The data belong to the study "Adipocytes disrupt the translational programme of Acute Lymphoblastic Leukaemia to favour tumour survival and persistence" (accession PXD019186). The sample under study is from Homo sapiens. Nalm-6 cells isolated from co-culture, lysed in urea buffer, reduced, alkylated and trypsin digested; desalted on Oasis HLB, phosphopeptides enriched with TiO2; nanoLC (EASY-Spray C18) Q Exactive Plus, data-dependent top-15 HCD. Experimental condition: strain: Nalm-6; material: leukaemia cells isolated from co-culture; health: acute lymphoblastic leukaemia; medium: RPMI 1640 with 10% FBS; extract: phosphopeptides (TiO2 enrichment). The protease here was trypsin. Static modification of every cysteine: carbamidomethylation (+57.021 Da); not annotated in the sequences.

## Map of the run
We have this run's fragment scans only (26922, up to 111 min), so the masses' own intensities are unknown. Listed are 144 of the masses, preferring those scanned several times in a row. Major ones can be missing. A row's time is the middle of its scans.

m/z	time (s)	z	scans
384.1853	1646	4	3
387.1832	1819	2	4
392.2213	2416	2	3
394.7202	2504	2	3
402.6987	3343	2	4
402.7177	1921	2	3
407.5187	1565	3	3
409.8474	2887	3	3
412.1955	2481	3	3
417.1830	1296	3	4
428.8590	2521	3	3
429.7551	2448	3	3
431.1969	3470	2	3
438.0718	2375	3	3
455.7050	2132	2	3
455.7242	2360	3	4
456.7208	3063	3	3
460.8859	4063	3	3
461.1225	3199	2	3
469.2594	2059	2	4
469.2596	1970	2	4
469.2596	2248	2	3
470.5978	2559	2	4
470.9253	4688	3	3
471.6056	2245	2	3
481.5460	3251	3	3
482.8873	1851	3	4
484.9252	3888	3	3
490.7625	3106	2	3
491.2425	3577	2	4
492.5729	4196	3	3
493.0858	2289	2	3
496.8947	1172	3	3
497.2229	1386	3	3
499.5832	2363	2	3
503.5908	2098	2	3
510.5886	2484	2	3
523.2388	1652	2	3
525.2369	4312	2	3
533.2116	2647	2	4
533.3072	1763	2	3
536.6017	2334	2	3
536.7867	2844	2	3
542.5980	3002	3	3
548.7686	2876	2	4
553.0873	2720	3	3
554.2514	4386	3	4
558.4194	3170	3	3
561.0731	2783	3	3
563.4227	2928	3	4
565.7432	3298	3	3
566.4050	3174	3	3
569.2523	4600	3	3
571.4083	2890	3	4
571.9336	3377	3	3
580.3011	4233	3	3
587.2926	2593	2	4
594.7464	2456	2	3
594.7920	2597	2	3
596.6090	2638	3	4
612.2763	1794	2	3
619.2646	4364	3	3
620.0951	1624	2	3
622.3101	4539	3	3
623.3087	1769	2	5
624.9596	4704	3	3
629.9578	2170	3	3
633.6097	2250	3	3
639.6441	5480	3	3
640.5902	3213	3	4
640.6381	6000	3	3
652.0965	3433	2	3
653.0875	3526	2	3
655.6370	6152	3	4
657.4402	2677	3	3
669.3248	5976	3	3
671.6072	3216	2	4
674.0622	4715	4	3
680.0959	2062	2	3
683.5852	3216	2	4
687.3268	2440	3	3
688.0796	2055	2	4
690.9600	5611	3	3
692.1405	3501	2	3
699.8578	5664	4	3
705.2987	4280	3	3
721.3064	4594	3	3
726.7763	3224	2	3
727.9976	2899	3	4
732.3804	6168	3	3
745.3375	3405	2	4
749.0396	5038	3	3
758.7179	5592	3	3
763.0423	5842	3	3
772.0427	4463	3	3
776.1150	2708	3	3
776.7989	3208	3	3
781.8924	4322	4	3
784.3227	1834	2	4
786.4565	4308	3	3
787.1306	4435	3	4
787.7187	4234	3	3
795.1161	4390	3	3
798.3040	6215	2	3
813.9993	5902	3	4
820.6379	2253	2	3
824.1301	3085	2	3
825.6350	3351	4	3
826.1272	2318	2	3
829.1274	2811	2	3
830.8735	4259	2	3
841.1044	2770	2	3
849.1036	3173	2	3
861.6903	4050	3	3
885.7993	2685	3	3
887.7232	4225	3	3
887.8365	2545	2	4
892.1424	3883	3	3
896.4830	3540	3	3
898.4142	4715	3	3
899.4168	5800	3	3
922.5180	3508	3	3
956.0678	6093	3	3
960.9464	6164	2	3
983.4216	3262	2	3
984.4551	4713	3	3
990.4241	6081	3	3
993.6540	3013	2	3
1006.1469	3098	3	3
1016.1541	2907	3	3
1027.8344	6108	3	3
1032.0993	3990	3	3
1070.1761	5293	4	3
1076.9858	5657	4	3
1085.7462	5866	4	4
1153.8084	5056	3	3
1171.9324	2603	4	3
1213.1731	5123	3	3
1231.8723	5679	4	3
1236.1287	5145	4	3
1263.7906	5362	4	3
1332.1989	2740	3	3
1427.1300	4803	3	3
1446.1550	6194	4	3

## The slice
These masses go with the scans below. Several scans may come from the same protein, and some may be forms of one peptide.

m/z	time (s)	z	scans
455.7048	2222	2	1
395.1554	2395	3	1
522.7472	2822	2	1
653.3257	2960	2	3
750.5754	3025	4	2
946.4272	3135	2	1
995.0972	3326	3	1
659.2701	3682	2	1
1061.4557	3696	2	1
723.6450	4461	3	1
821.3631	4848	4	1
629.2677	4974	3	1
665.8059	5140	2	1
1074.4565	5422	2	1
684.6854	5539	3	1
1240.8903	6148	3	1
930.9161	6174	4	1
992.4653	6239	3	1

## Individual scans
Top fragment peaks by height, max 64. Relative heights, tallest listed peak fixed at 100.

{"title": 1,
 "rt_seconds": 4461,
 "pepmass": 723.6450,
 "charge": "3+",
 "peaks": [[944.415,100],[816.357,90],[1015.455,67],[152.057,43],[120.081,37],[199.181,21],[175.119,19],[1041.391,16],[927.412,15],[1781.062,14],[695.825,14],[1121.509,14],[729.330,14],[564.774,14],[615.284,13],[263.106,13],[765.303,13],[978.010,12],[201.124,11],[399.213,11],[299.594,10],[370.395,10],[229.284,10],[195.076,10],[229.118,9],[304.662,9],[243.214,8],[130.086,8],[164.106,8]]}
Assigned peaks: 175.12 [y(1) +R], 399.21 [y(3) +HS], 615.28 [y(5) +SE], 729.33 [y(6) +N], 816.36 [y(7) +S], 944.42 [y(8) +Q], 1015.46 [y(9) +A], 564.77 [y(10)(2+) +L], 695.83 [y(12)(2+) +FD], 1041.39 [b(9)], 195.08 [b(2)-NH3], 201.12 [TV internal], 229.12 [VE internal], 120.08 [F immonium]
Call: NPS[Phospho]TVEAFDLAQSNSEHSR - 60%; or NPST[Phospho]VEAFDLAQSNSEHSR - 35%
From: Phosphoribosylformylglycinamidine synthase (PFAS, O15067)

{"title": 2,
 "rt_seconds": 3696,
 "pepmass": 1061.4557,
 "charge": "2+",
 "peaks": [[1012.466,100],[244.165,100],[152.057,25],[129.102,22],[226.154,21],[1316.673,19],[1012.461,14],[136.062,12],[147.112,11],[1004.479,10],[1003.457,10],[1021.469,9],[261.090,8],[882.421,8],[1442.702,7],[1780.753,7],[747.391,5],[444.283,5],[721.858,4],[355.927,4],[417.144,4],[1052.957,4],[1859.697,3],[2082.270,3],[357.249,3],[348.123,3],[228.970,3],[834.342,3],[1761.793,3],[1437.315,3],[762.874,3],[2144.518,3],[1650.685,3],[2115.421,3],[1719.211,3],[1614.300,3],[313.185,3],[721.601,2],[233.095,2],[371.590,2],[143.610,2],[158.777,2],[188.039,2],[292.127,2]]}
Assigned peaks: 147.11 [y(1) +K], 244.17 [y(2) +P], 357.25 [y(3) +L], 444.28 [y(4) +S], 747.39 [y(7) +SSE], 1004.48 [y(9) +QE], 1316.67 [y(12) +PSK], 261.09 [b(2) +ME], 348.12 [b(3) +S], 129.10 [y(1)-H2O], 226.15 [y(2)-H2O], 1442.70 [y(14)-H3PO4], 721.86 [y(14)-H3PO4(2+)], 882.42 [y(17)-H3PO4(2+)], 417.14 [b(4)-H2O], 834.34 [b(16)-H3PO4(2+)], 1780.75 [b(17)-H3PO4], 233.10 [a(2)], 1012.47 [parent-H3PO4(2+)], 1052.96 [parent-NH3(2+)], 292.13 [SFG internal], 313.19 [PSK internal]
Call: MESSFGS[Phospho]PSKQESSESLPK - 98%
From: Activating transcription factor 7-interacting protein 1 (ATF7IP, Q6VMQ6)

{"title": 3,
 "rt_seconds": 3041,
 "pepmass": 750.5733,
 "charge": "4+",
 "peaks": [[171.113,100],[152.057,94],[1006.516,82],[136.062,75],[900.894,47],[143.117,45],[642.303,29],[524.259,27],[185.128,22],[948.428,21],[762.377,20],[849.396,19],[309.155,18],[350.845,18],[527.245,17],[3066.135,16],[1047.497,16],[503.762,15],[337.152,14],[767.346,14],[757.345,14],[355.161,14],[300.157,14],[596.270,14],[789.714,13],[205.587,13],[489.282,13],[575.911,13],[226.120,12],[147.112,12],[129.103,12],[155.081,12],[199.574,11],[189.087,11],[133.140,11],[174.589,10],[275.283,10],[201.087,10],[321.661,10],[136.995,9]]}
Assigned peaks: 147.11 [y(1) +K], 642.30 [y(5)], 321.66 [y(5)(2+)], 1006.52 [y(9)], 503.76 [y(9)(2+)], 171.11 [b(2) +VA], 300.16 [b(3) +E], 129.10 [y(1)-H2O], 900.89 [y(17)-H3PO4(2+)], 143.12 [a(2)], 226.12 [PGA internal], 355.16 [AEPG internal], 527.25 [PGAEAT internal]
Call: VAEPGAEATSSTGEES[Phospho]GSEHPPAVPM[Oxidation]HNK - 25%; or VAEPGAEATSSTGEESGS[Phospho]EHPPAVPM[Oxidation]HNK - 20%
From: Ribosomal RNA processing protein 1 homolog B (RRP1B, Q14684), if the peptide is right

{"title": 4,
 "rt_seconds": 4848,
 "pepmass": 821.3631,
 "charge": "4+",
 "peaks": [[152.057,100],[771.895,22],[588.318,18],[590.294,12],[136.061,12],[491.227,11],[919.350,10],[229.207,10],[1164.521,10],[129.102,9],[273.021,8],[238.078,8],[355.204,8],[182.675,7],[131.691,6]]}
Assigned peaks: 588.32 [y(10)(2+)], 491.23 [b(4)], 590.29 [b(5) +V], 129.10 [y(1)-H2O]
Call: [Gln->pyro-Glu]-QLEHVMDSAAEDPQS[Phospho]PKT[Phospho]PPHFQTHLAK - 35%; or [Gln->pyro-Glu]-QLEHVMDS[Phospho]AAEDPQS[Phospho]PKTPPHFQTHLAK - 15%; or [Gln->pyro-Glu]-QLEHVMDS[Phospho]AAEDPQSPKT[Phospho]PPHFQTHLAK - 10%
From: Kinesin-like protein KIF15 (KIF15, Q9NS87), if the peptide is right

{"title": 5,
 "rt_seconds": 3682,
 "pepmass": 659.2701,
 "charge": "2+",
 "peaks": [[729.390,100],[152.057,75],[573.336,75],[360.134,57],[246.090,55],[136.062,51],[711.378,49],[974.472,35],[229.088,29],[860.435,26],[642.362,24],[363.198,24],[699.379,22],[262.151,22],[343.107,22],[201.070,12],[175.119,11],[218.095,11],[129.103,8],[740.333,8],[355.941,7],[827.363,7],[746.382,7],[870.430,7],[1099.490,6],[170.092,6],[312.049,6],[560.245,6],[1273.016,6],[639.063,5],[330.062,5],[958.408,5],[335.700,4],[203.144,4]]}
Assigned peaks: 175.12 [y(1) +R], 262.15 [y(2) +S], 363.20 [y(3) +T], 573.34 [y(5) +PL], 740.33 [y(6) +S[Phospho]], 827.36 [y(7) +S], 958.41 [y(8) +M], 246.09 [b(2) +MN], 360.13 [b(3) +N], 642.36 [y(6)-H3PO4], 729.39 [y(7)-H3PO4], 860.44 [y(8)-H3PO4], 974.47 [y(9)-H3PO4], 343.11 [b(3)-NH3], 218.10 [a(2)]
Call: MNNMSS[Phospho]PLTSR - 99%
From: C-myc promoter-binding protein (DENND4A, Q7Z401)

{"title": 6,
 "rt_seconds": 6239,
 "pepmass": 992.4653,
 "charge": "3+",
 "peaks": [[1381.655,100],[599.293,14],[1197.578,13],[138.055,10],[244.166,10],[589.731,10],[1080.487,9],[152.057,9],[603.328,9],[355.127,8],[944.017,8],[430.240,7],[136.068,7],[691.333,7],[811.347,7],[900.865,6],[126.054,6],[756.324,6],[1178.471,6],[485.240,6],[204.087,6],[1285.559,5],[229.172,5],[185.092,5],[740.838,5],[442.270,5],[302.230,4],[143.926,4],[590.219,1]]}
Assigned peaks: 244.17 [y(2) +PK], 442.27 [y(4) +PT], 1197.58 [y(11)], 599.29 [y(11)(2+)], 1381.66 [y(13) +PS], 691.33 [y(13)(2+)], 811.35 [b(8)-H3PO4], 1178.47 [b(11)-H2O], 185.09 [PS internal]
Call: SLS[Phospho]PEDAESLSVLSVPSPDTANQEPTPK - 35%; or S[Phospho]LSPEDAESLSVLSVPSPDTANQEPTPK - 15%
From: Microtubule-associated protein 1A (MAP1A, P78559), if the peptide is right

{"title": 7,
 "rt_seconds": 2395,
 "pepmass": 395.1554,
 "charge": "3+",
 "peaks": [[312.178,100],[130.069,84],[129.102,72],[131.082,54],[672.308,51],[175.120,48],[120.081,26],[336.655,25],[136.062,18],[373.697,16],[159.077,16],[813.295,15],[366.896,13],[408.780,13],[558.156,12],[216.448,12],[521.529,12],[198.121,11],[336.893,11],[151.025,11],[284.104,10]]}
Assigned peaks: 175.12 [y(1) +R], 312.18 [y(2) +H], 672.31 [y(6)], 336.66 [y(6)(2+)], 159.08 [b(2) +SA], 131.08 [a(2)]
Call: SAS[Phospho]WGSTDHR - 70%; or S[Phospho]ASWGSTDHR - 20%
From: Protein FAM117A (FAM117A, Q9C073)

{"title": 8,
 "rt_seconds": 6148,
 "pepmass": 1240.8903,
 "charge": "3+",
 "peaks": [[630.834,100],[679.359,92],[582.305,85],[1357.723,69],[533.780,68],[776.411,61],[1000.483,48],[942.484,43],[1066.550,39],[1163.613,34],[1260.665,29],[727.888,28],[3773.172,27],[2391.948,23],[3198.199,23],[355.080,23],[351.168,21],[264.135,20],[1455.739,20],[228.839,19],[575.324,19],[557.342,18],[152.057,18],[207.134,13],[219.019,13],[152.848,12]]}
Assigned peaks: 557.34 [y(5)], 1066.55 [y(10)], 533.78 [y(10)(2+)], 1163.61 [y(11) +P], 582.31 [y(11)(2+)], 1260.67 [y(12) +P], 630.83 [y(12)(2+)], 1357.72 [y(13) +P], 679.36 [y(13)(2+)], 727.89 [y(14)(2+) +P], 776.41 [y(15)(2+) +P], 1000.48 [y(19)(2+)]
Call: T[Phospho]LGSQSFNTSDSAMLTPPSS[Phospho]PPPPPPPGEEPATLR - 10%; or TLGS[Phospho]QSFNTSDSAMLTPPSS[Phospho]PPPPPPPGEEPATLR - 10%; or TLGSQS[Phospho]FNTSDSAMLTPPSS[Phospho]PPPPPPPGEEPATLR - 10%; or TLGSQSFNTSDSAMLT[Phospho]PPSS[Phospho]PPPPPPPGEEPATLR - 5%
From: [F-actin]-monooxygenase MICAL3 (MICAL3, Q7RTP6), if the peptide is right

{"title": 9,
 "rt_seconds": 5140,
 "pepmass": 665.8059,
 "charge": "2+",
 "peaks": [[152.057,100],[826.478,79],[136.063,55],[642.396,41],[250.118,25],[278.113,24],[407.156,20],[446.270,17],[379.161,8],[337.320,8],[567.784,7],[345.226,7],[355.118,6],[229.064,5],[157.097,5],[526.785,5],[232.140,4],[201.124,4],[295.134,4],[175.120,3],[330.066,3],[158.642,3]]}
Assigned peaks: 175.12 [y(1) +R], 232.14 [y(2) +G], 345.23 [y(3) +L], 446.27 [y(4) +T], 642.40 [y(6) +PV], 826.48 [y(8) +PS], 526.79 [y(10)(2+) +PE], 278.11 [b(3)-H3PO4], 407.16 [b(4)-H3PO4], 201.12 [VT internal]
Call: [Gln->pyro-Glu]-QS[Phospho]PEPSPVTLGR - 99%
From: Bromodomain adjacent to zinc finger domain protein 1A (BAZ1A, Q9NRL2)

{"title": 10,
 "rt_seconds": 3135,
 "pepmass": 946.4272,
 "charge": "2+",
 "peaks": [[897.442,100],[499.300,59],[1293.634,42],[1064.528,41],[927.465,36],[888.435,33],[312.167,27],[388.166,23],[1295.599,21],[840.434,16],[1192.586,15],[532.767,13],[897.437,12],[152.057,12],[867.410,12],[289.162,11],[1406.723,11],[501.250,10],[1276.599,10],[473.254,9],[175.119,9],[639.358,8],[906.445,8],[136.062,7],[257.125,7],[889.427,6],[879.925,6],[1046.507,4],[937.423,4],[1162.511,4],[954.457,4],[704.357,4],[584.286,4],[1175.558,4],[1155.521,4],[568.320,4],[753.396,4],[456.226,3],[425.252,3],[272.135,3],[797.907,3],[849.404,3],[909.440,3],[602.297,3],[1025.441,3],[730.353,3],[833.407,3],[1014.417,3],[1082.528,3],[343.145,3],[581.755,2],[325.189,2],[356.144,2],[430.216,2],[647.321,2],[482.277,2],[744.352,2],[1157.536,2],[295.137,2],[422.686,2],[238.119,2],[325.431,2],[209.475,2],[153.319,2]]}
Assigned peaks: 175.12 [y(1) +R], 289.16 [y(2) +N], 499.30 [y(4) +PI], 1025.44 [y(9)], 1162.51 [y(10) +H], 581.76 [y(10)(2+)], 257.13 [b(4)], 388.17 [b(5) +M], 501.25 [b(6) +I], 602.30 [b(7) +T], 730.35 [b(8) +Q], 867.41 [b(9) +H], 954.46 [b(10) +S], 1155.52 [b(12) +SN], 272.14 [y(2)-NH3], 482.28 [y(4)-NH3], 568.32 [y(5)-H3PO4], 639.36 [y(6)-H3PO4], 753.40 [y(7)-H3PO4], 840.43 [y(8)-H3PO4], 927.47 [y(9)-H3PO4], 1064.53 [y(10)-H3PO4], 532.77 [y(10)-H3PO4(2+)], 1192.59 [y(11)-H3PO4], 1293.63 [y(12)-H3PO4], 647.32 [y(12)-H3PO4(2+)], 1406.72 [y(13)-H3PO4], 833.41 [y(16)-H3PO4(2+)], 584.29 [b(7)-H2O], 849.40 [b(9)-H2O], 473.25 [a(6)], 897.44 [parent-H3PO4(2+)], 937.42 [parent-H2O(2+)], 325.19 [PIN internal]
Call: AGAGMITQHSSNAS[Phospho]PINR - 99%
From: SAFB-like transcription modulator (SLTM, Q9NWH9)

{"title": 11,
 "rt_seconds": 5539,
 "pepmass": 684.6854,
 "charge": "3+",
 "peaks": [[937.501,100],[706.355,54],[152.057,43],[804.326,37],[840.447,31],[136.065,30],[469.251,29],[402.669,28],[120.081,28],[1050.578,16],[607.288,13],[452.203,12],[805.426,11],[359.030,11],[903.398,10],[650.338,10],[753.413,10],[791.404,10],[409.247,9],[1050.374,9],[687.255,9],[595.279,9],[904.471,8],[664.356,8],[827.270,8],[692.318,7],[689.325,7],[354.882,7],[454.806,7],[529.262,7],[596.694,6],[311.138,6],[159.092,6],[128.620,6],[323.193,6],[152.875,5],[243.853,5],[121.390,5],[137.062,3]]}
Assigned peaks: 903.40 [y(8)], 452.20 [y(8)(2+)], 937.50 [b(8)], 469.25 [b(8)(2+)], 1050.58 [b(9) +I]
Call: LHKEMGQLIVQSAEDPEK - 60%
From: DENN domain-containing protein 10 (DENND10, Q8TCE6) (or a close relative), if the peptide is right

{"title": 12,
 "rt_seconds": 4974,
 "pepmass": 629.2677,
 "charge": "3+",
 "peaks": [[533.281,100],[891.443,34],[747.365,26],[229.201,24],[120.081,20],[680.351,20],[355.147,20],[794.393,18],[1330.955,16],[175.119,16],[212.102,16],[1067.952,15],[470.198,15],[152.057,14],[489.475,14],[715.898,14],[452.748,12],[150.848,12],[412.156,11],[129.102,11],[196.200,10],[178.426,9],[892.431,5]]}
Assigned peaks: 175.12 [y(1) +R], 533.28 [y(4) +PNF], 680.35 [y(5) +F], 794.39 [y(6) +N], 891.44 [y(7) +P], 470.20 [b(5)-H3PO4], 212.10 [PN internal], 120.08 [F immonium]
Call: SANNT[Phospho]PENSPNFPNFR - 45%; or SANNTPENS[Phospho]PNFPNFR - 25%; or S[Phospho]ANNTPENSPNFPNFR - 15%
From: Bromodomain adjacent to zinc finger domain protein 1A (BAZ1A, Q9NRL2)

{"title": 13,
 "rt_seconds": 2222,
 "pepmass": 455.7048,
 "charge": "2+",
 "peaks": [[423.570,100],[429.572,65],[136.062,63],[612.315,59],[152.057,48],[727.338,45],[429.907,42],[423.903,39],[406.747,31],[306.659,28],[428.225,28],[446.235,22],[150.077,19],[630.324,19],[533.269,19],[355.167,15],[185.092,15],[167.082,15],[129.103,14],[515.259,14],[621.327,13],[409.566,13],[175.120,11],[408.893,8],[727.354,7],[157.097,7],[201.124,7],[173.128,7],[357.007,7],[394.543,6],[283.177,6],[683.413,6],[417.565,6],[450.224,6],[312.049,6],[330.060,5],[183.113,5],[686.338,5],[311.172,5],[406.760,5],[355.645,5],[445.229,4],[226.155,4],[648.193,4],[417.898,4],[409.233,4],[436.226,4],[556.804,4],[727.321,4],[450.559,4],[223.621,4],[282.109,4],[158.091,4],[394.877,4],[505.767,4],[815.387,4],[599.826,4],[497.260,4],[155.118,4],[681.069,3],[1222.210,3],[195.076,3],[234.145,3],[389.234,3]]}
Assigned peaks: 175.12 [y(1) +R], 446.24 [y(4) +PSS], 223.62 [y(4)(2+)], 533.27 [y(5) +S], 630.32 [y(6) +P], 158.09 [y(1)-NH3], 428.23 [y(4)-H2O], 515.26 [y(5)-H2O], 612.32 [y(6)-H2O], 306.66 [y(6)-H2O(2+)], 183.11 [b(2)-H3PO4]
Call: LS[Phospho]PSPSSR - 55%; or LSPS[Phospho]PSSR - 40%
From: Lamin-B1 (LMNB1, P20700) (or a close relative)

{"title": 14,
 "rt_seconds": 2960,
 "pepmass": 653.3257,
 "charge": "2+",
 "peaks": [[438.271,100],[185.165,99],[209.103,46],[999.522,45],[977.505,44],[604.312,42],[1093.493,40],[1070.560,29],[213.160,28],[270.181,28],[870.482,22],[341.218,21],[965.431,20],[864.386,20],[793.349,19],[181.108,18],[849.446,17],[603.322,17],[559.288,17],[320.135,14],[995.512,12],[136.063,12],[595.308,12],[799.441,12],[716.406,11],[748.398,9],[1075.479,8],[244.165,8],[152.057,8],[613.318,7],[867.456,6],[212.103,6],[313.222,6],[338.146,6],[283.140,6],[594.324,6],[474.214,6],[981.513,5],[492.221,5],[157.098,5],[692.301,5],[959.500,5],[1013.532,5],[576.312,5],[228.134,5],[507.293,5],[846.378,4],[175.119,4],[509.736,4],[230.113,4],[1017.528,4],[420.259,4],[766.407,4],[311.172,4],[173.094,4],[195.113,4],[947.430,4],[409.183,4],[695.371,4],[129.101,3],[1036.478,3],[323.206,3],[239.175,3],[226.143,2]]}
Assigned peaks: 244.17 [y(2) +PK], 438.27 [y(4) +PP], 692.30 [y(6) +SS[Phospho]], 793.35 [y(7) +T], 864.39 [y(8) +A], 1036.48 [y(10) +AT], 1093.49 [y(11) +G], 213.16 [b(2) +LV], 270.18 [b(3) +G], 341.22 [b(4) +A], 965.43 [b(10)], 129.10 [y(1)-H2O], 420.26 [y(4)-H2O], 507.29 [y(5)-H3PO4], 594.32 [y(6)-H3PO4], 695.37 [y(7)-H3PO4], 766.41 [y(8)-H3PO4], 846.38 [y(8)-H2O], 474.21 [y(9)-H2O(2+)], 509.74 [y(10)-H2O(2+)], 995.51 [y(11)-H3PO4], 1075.48 [y(11)-H2O], 323.21 [b(4)-H2O], 867.46 [b(10)-H3PO4], 947.43 [b(10)-H2O], 185.17 [a(2)], 313.22 [a(4)], 157.10 [VG internal], 173.09 [AT internal], 195.11 [PP internal], 212.10 [GAT-H2O internal], 228.13 [VGA internal], 230.11 [GAT internal]
Call: LVGATATSS[Phospho]PPPK - 95%; or LVGATATS[Phospho]SPPPK - 5%
From: UAP56-interacting factor (FYTTD1, Q96QD9)

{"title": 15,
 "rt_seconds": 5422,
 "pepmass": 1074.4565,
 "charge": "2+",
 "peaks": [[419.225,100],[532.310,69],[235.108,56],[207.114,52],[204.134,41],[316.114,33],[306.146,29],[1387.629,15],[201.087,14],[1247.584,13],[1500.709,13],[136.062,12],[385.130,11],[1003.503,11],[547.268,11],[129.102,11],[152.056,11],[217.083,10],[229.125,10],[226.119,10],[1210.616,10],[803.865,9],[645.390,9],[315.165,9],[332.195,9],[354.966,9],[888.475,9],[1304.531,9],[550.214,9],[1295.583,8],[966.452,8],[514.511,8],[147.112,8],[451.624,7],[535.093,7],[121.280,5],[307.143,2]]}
Assigned peaks: 147.11 [y(1) +K], 204.13 [y(2) +G], 332.20 [y(3) +Q], 419.23 [y(4) +S], 532.31 [y(5) +L], 645.39 [y(6) +I], 888.48 [y(8) +DQ], 1003.50 [y(9) +D], 1247.58 [y(11) +DE], 235.11 [b(2) +SF], 306.15 [b(3) +A], 550.21 [b(5) +ED], 129.10 [y(1)-H2O], 315.17 [y(3)-NH3], 1387.63 [y(13)-H3PO4], 1500.71 [y(14)-H3PO4], 207.11 [a(2)], 201.09 [AE internal], 316.11 [AED internal]
Call: SFAEDIS[Phospho]ADEDDQILSQGK - 99%
From: Ribosomal RNA processing protein 1 homolog B (RRP1B, Q14684)

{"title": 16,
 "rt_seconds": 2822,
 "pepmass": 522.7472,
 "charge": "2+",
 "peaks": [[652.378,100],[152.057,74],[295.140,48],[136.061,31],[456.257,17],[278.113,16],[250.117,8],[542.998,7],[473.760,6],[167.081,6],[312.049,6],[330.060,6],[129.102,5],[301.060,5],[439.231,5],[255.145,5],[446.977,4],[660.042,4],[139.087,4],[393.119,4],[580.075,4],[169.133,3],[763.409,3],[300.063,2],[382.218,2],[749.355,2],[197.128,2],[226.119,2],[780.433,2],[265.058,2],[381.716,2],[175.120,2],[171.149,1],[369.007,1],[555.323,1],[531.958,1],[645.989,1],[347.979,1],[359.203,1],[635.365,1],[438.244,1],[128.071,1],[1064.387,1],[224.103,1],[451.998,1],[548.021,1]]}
Assigned peaks: 175.12 [y(1) +R], 359.20 [y(3) +SP], 456.26 [y(4) +P], 555.32 [y(5) +V], 652.38 [y(6) +P], 780.43 [y(7) +Q], 265.06 [b(2) +S[Phospho]P], 393.12 [b(3) +Q], 255.15 [y(2)-NH3], 438.24 [y(4)-H2O], 439.23 [y(4)-NH3], 763.41 [y(7)-NH3], 381.72 [y(7)-H2O(2+)], 167.08 [b(2)-H3PO4], 295.14 [b(3)-H3PO4], 473.76 [parent-H3PO4(2+)], 169.13 [PV-CO internal], 197.13 [PV internal], 226.12 [PQ internal]
Call: S[Phospho]PQPVPSPR - 99%
From: Histone acetyltransferase p300 (EP300, Q09472)

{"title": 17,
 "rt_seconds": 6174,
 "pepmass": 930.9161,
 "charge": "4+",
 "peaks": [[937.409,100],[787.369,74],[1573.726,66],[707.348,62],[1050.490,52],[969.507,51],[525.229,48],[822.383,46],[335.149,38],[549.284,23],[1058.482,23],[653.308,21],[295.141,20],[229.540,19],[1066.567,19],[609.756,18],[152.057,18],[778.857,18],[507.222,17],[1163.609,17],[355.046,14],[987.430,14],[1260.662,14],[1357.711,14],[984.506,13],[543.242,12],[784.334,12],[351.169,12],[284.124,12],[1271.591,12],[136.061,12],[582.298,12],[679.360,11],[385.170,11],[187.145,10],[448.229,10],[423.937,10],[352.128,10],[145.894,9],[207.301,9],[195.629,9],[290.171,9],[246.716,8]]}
Assigned peaks: none made
Call: none found

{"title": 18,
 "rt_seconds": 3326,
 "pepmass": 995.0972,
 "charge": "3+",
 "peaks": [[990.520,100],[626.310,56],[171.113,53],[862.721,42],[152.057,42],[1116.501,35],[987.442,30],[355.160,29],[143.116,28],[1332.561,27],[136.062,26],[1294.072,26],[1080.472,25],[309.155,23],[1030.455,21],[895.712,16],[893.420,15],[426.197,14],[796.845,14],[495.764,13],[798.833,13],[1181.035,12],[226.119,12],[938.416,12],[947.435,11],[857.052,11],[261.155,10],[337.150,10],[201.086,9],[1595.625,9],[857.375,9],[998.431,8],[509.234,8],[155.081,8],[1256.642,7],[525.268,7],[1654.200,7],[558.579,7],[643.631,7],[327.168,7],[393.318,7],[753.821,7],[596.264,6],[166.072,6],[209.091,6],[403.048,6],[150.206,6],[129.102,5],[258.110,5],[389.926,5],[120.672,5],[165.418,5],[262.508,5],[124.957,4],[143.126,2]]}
Assigned peaks: 261.16 [y(2) +NK], 626.31 [y(5) +PMH], 990.52 [y(9)], 495.76 [y(9)(2+)], 171.11 [b(2) +VA], 525.27 [b(6)], 129.10 [y(1)-H2O], 1030.46 [y(20)-H3PO4(2+)], 1116.50 [y(22)-H3PO4(2+)], 1181.04 [y(23)-H3PO4(2+)], 143.12 [a(2)], 226.12 [PGA internal], 258.11 [GAE internal], 355.16 [AEPG internal], 426.20 [PGAEA internal]
Call: VAEPGAEATSSTGEESGS[Phospho]EHPPAVPMHNK - 25%; or VAEPGAEATSSTGEES[Phospho]GSEHPPAVPMHNK - 25%; or VAEPGAEATSS[Phospho]TGEESGSEHPPAVPMHNK - 15%; or VAEPGAEATS[Phospho]STGEESGSEHPPAVPMHNK - 15%
From: Ribosomal RNA processing protein 1 homolog B (RRP1B, Q14684), if the peptide is right

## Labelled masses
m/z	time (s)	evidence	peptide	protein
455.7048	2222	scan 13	LS[Phospho]PSPSSR (site uncertain)	LMNB1 (or a close relative)
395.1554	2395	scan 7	SAS[Phospho]WGSTDHR (site uncertain)	FAM117A
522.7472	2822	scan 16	S[Phospho]PQPVPSPR	EP300
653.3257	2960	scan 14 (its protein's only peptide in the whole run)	LVGATATSS[Phospho]PPPK (site uncertain)	FYTTD1 (rests on one peptide)
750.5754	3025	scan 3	VAEPGAEATSSTGEES[Phospho]GSEHPPAVPM[Oxidation]HNK (only a guess)	RRP1B, if the peptide is right
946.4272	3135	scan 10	AGAGMITQHSSNAS[Phospho]PINR	SLTM
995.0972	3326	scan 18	VAEPGAEATSSTGEESGS[Phospho]EHPPAVPMHNK (only a guess)	RRP1B, if the peptide is right
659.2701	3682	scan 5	MNNMSS[Phospho]PLTSR	DENND4A
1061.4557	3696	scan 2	MESSFGS[Phospho]PSKQESSESLPK	ATF7IP
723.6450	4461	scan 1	NPS[Phospho]TVEAFDLAQSNSEHSR (site uncertain)	PFAS
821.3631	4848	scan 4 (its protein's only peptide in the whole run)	[Gln->pyro-Glu]-QLEHVMDSAAEDPQS[Phospho]PKT[Phospho]PPHFQTHLAK (only a guess)	KIF15, if the peptide is right (rests on one peptide)
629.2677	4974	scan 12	SANNT[Phospho]PENSPNFPNFR (site uncertain)	BAZ1A
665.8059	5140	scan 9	[Gln->pyro-Glu]-QS[Phospho]PEPSPVTLGR	BAZ1A
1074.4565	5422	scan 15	SFAEDIS[Phospho]ADEDDQILSQGK	RRP1B
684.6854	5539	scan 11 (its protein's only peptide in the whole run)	LHKEMGQLIVQSAEDPEK (uncertain)	DENND10 (or a close relative), if the peptide is right (rests on one peptide)
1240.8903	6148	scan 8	T[Phospho]LGSQSFNTSDSAMLTPPSS[Phospho]PPPPPPPGEEPATLR (only a guess)	MICAL3, if the peptide is right
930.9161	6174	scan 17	unassigned	-
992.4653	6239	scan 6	SLS[Phospho]PEDAESLSVLSVPSPDTANQEPTPK (only a guess)	MAP1A, if the peptide is right

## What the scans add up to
- Scans 9 and 12: 2 peptides of Bromodomain adjacent to zinc finger domain protein 1A (BAZ1A, Q9NRL2). These scans cover residues 1363-1378 and 1412-1423 of its 1556 residues.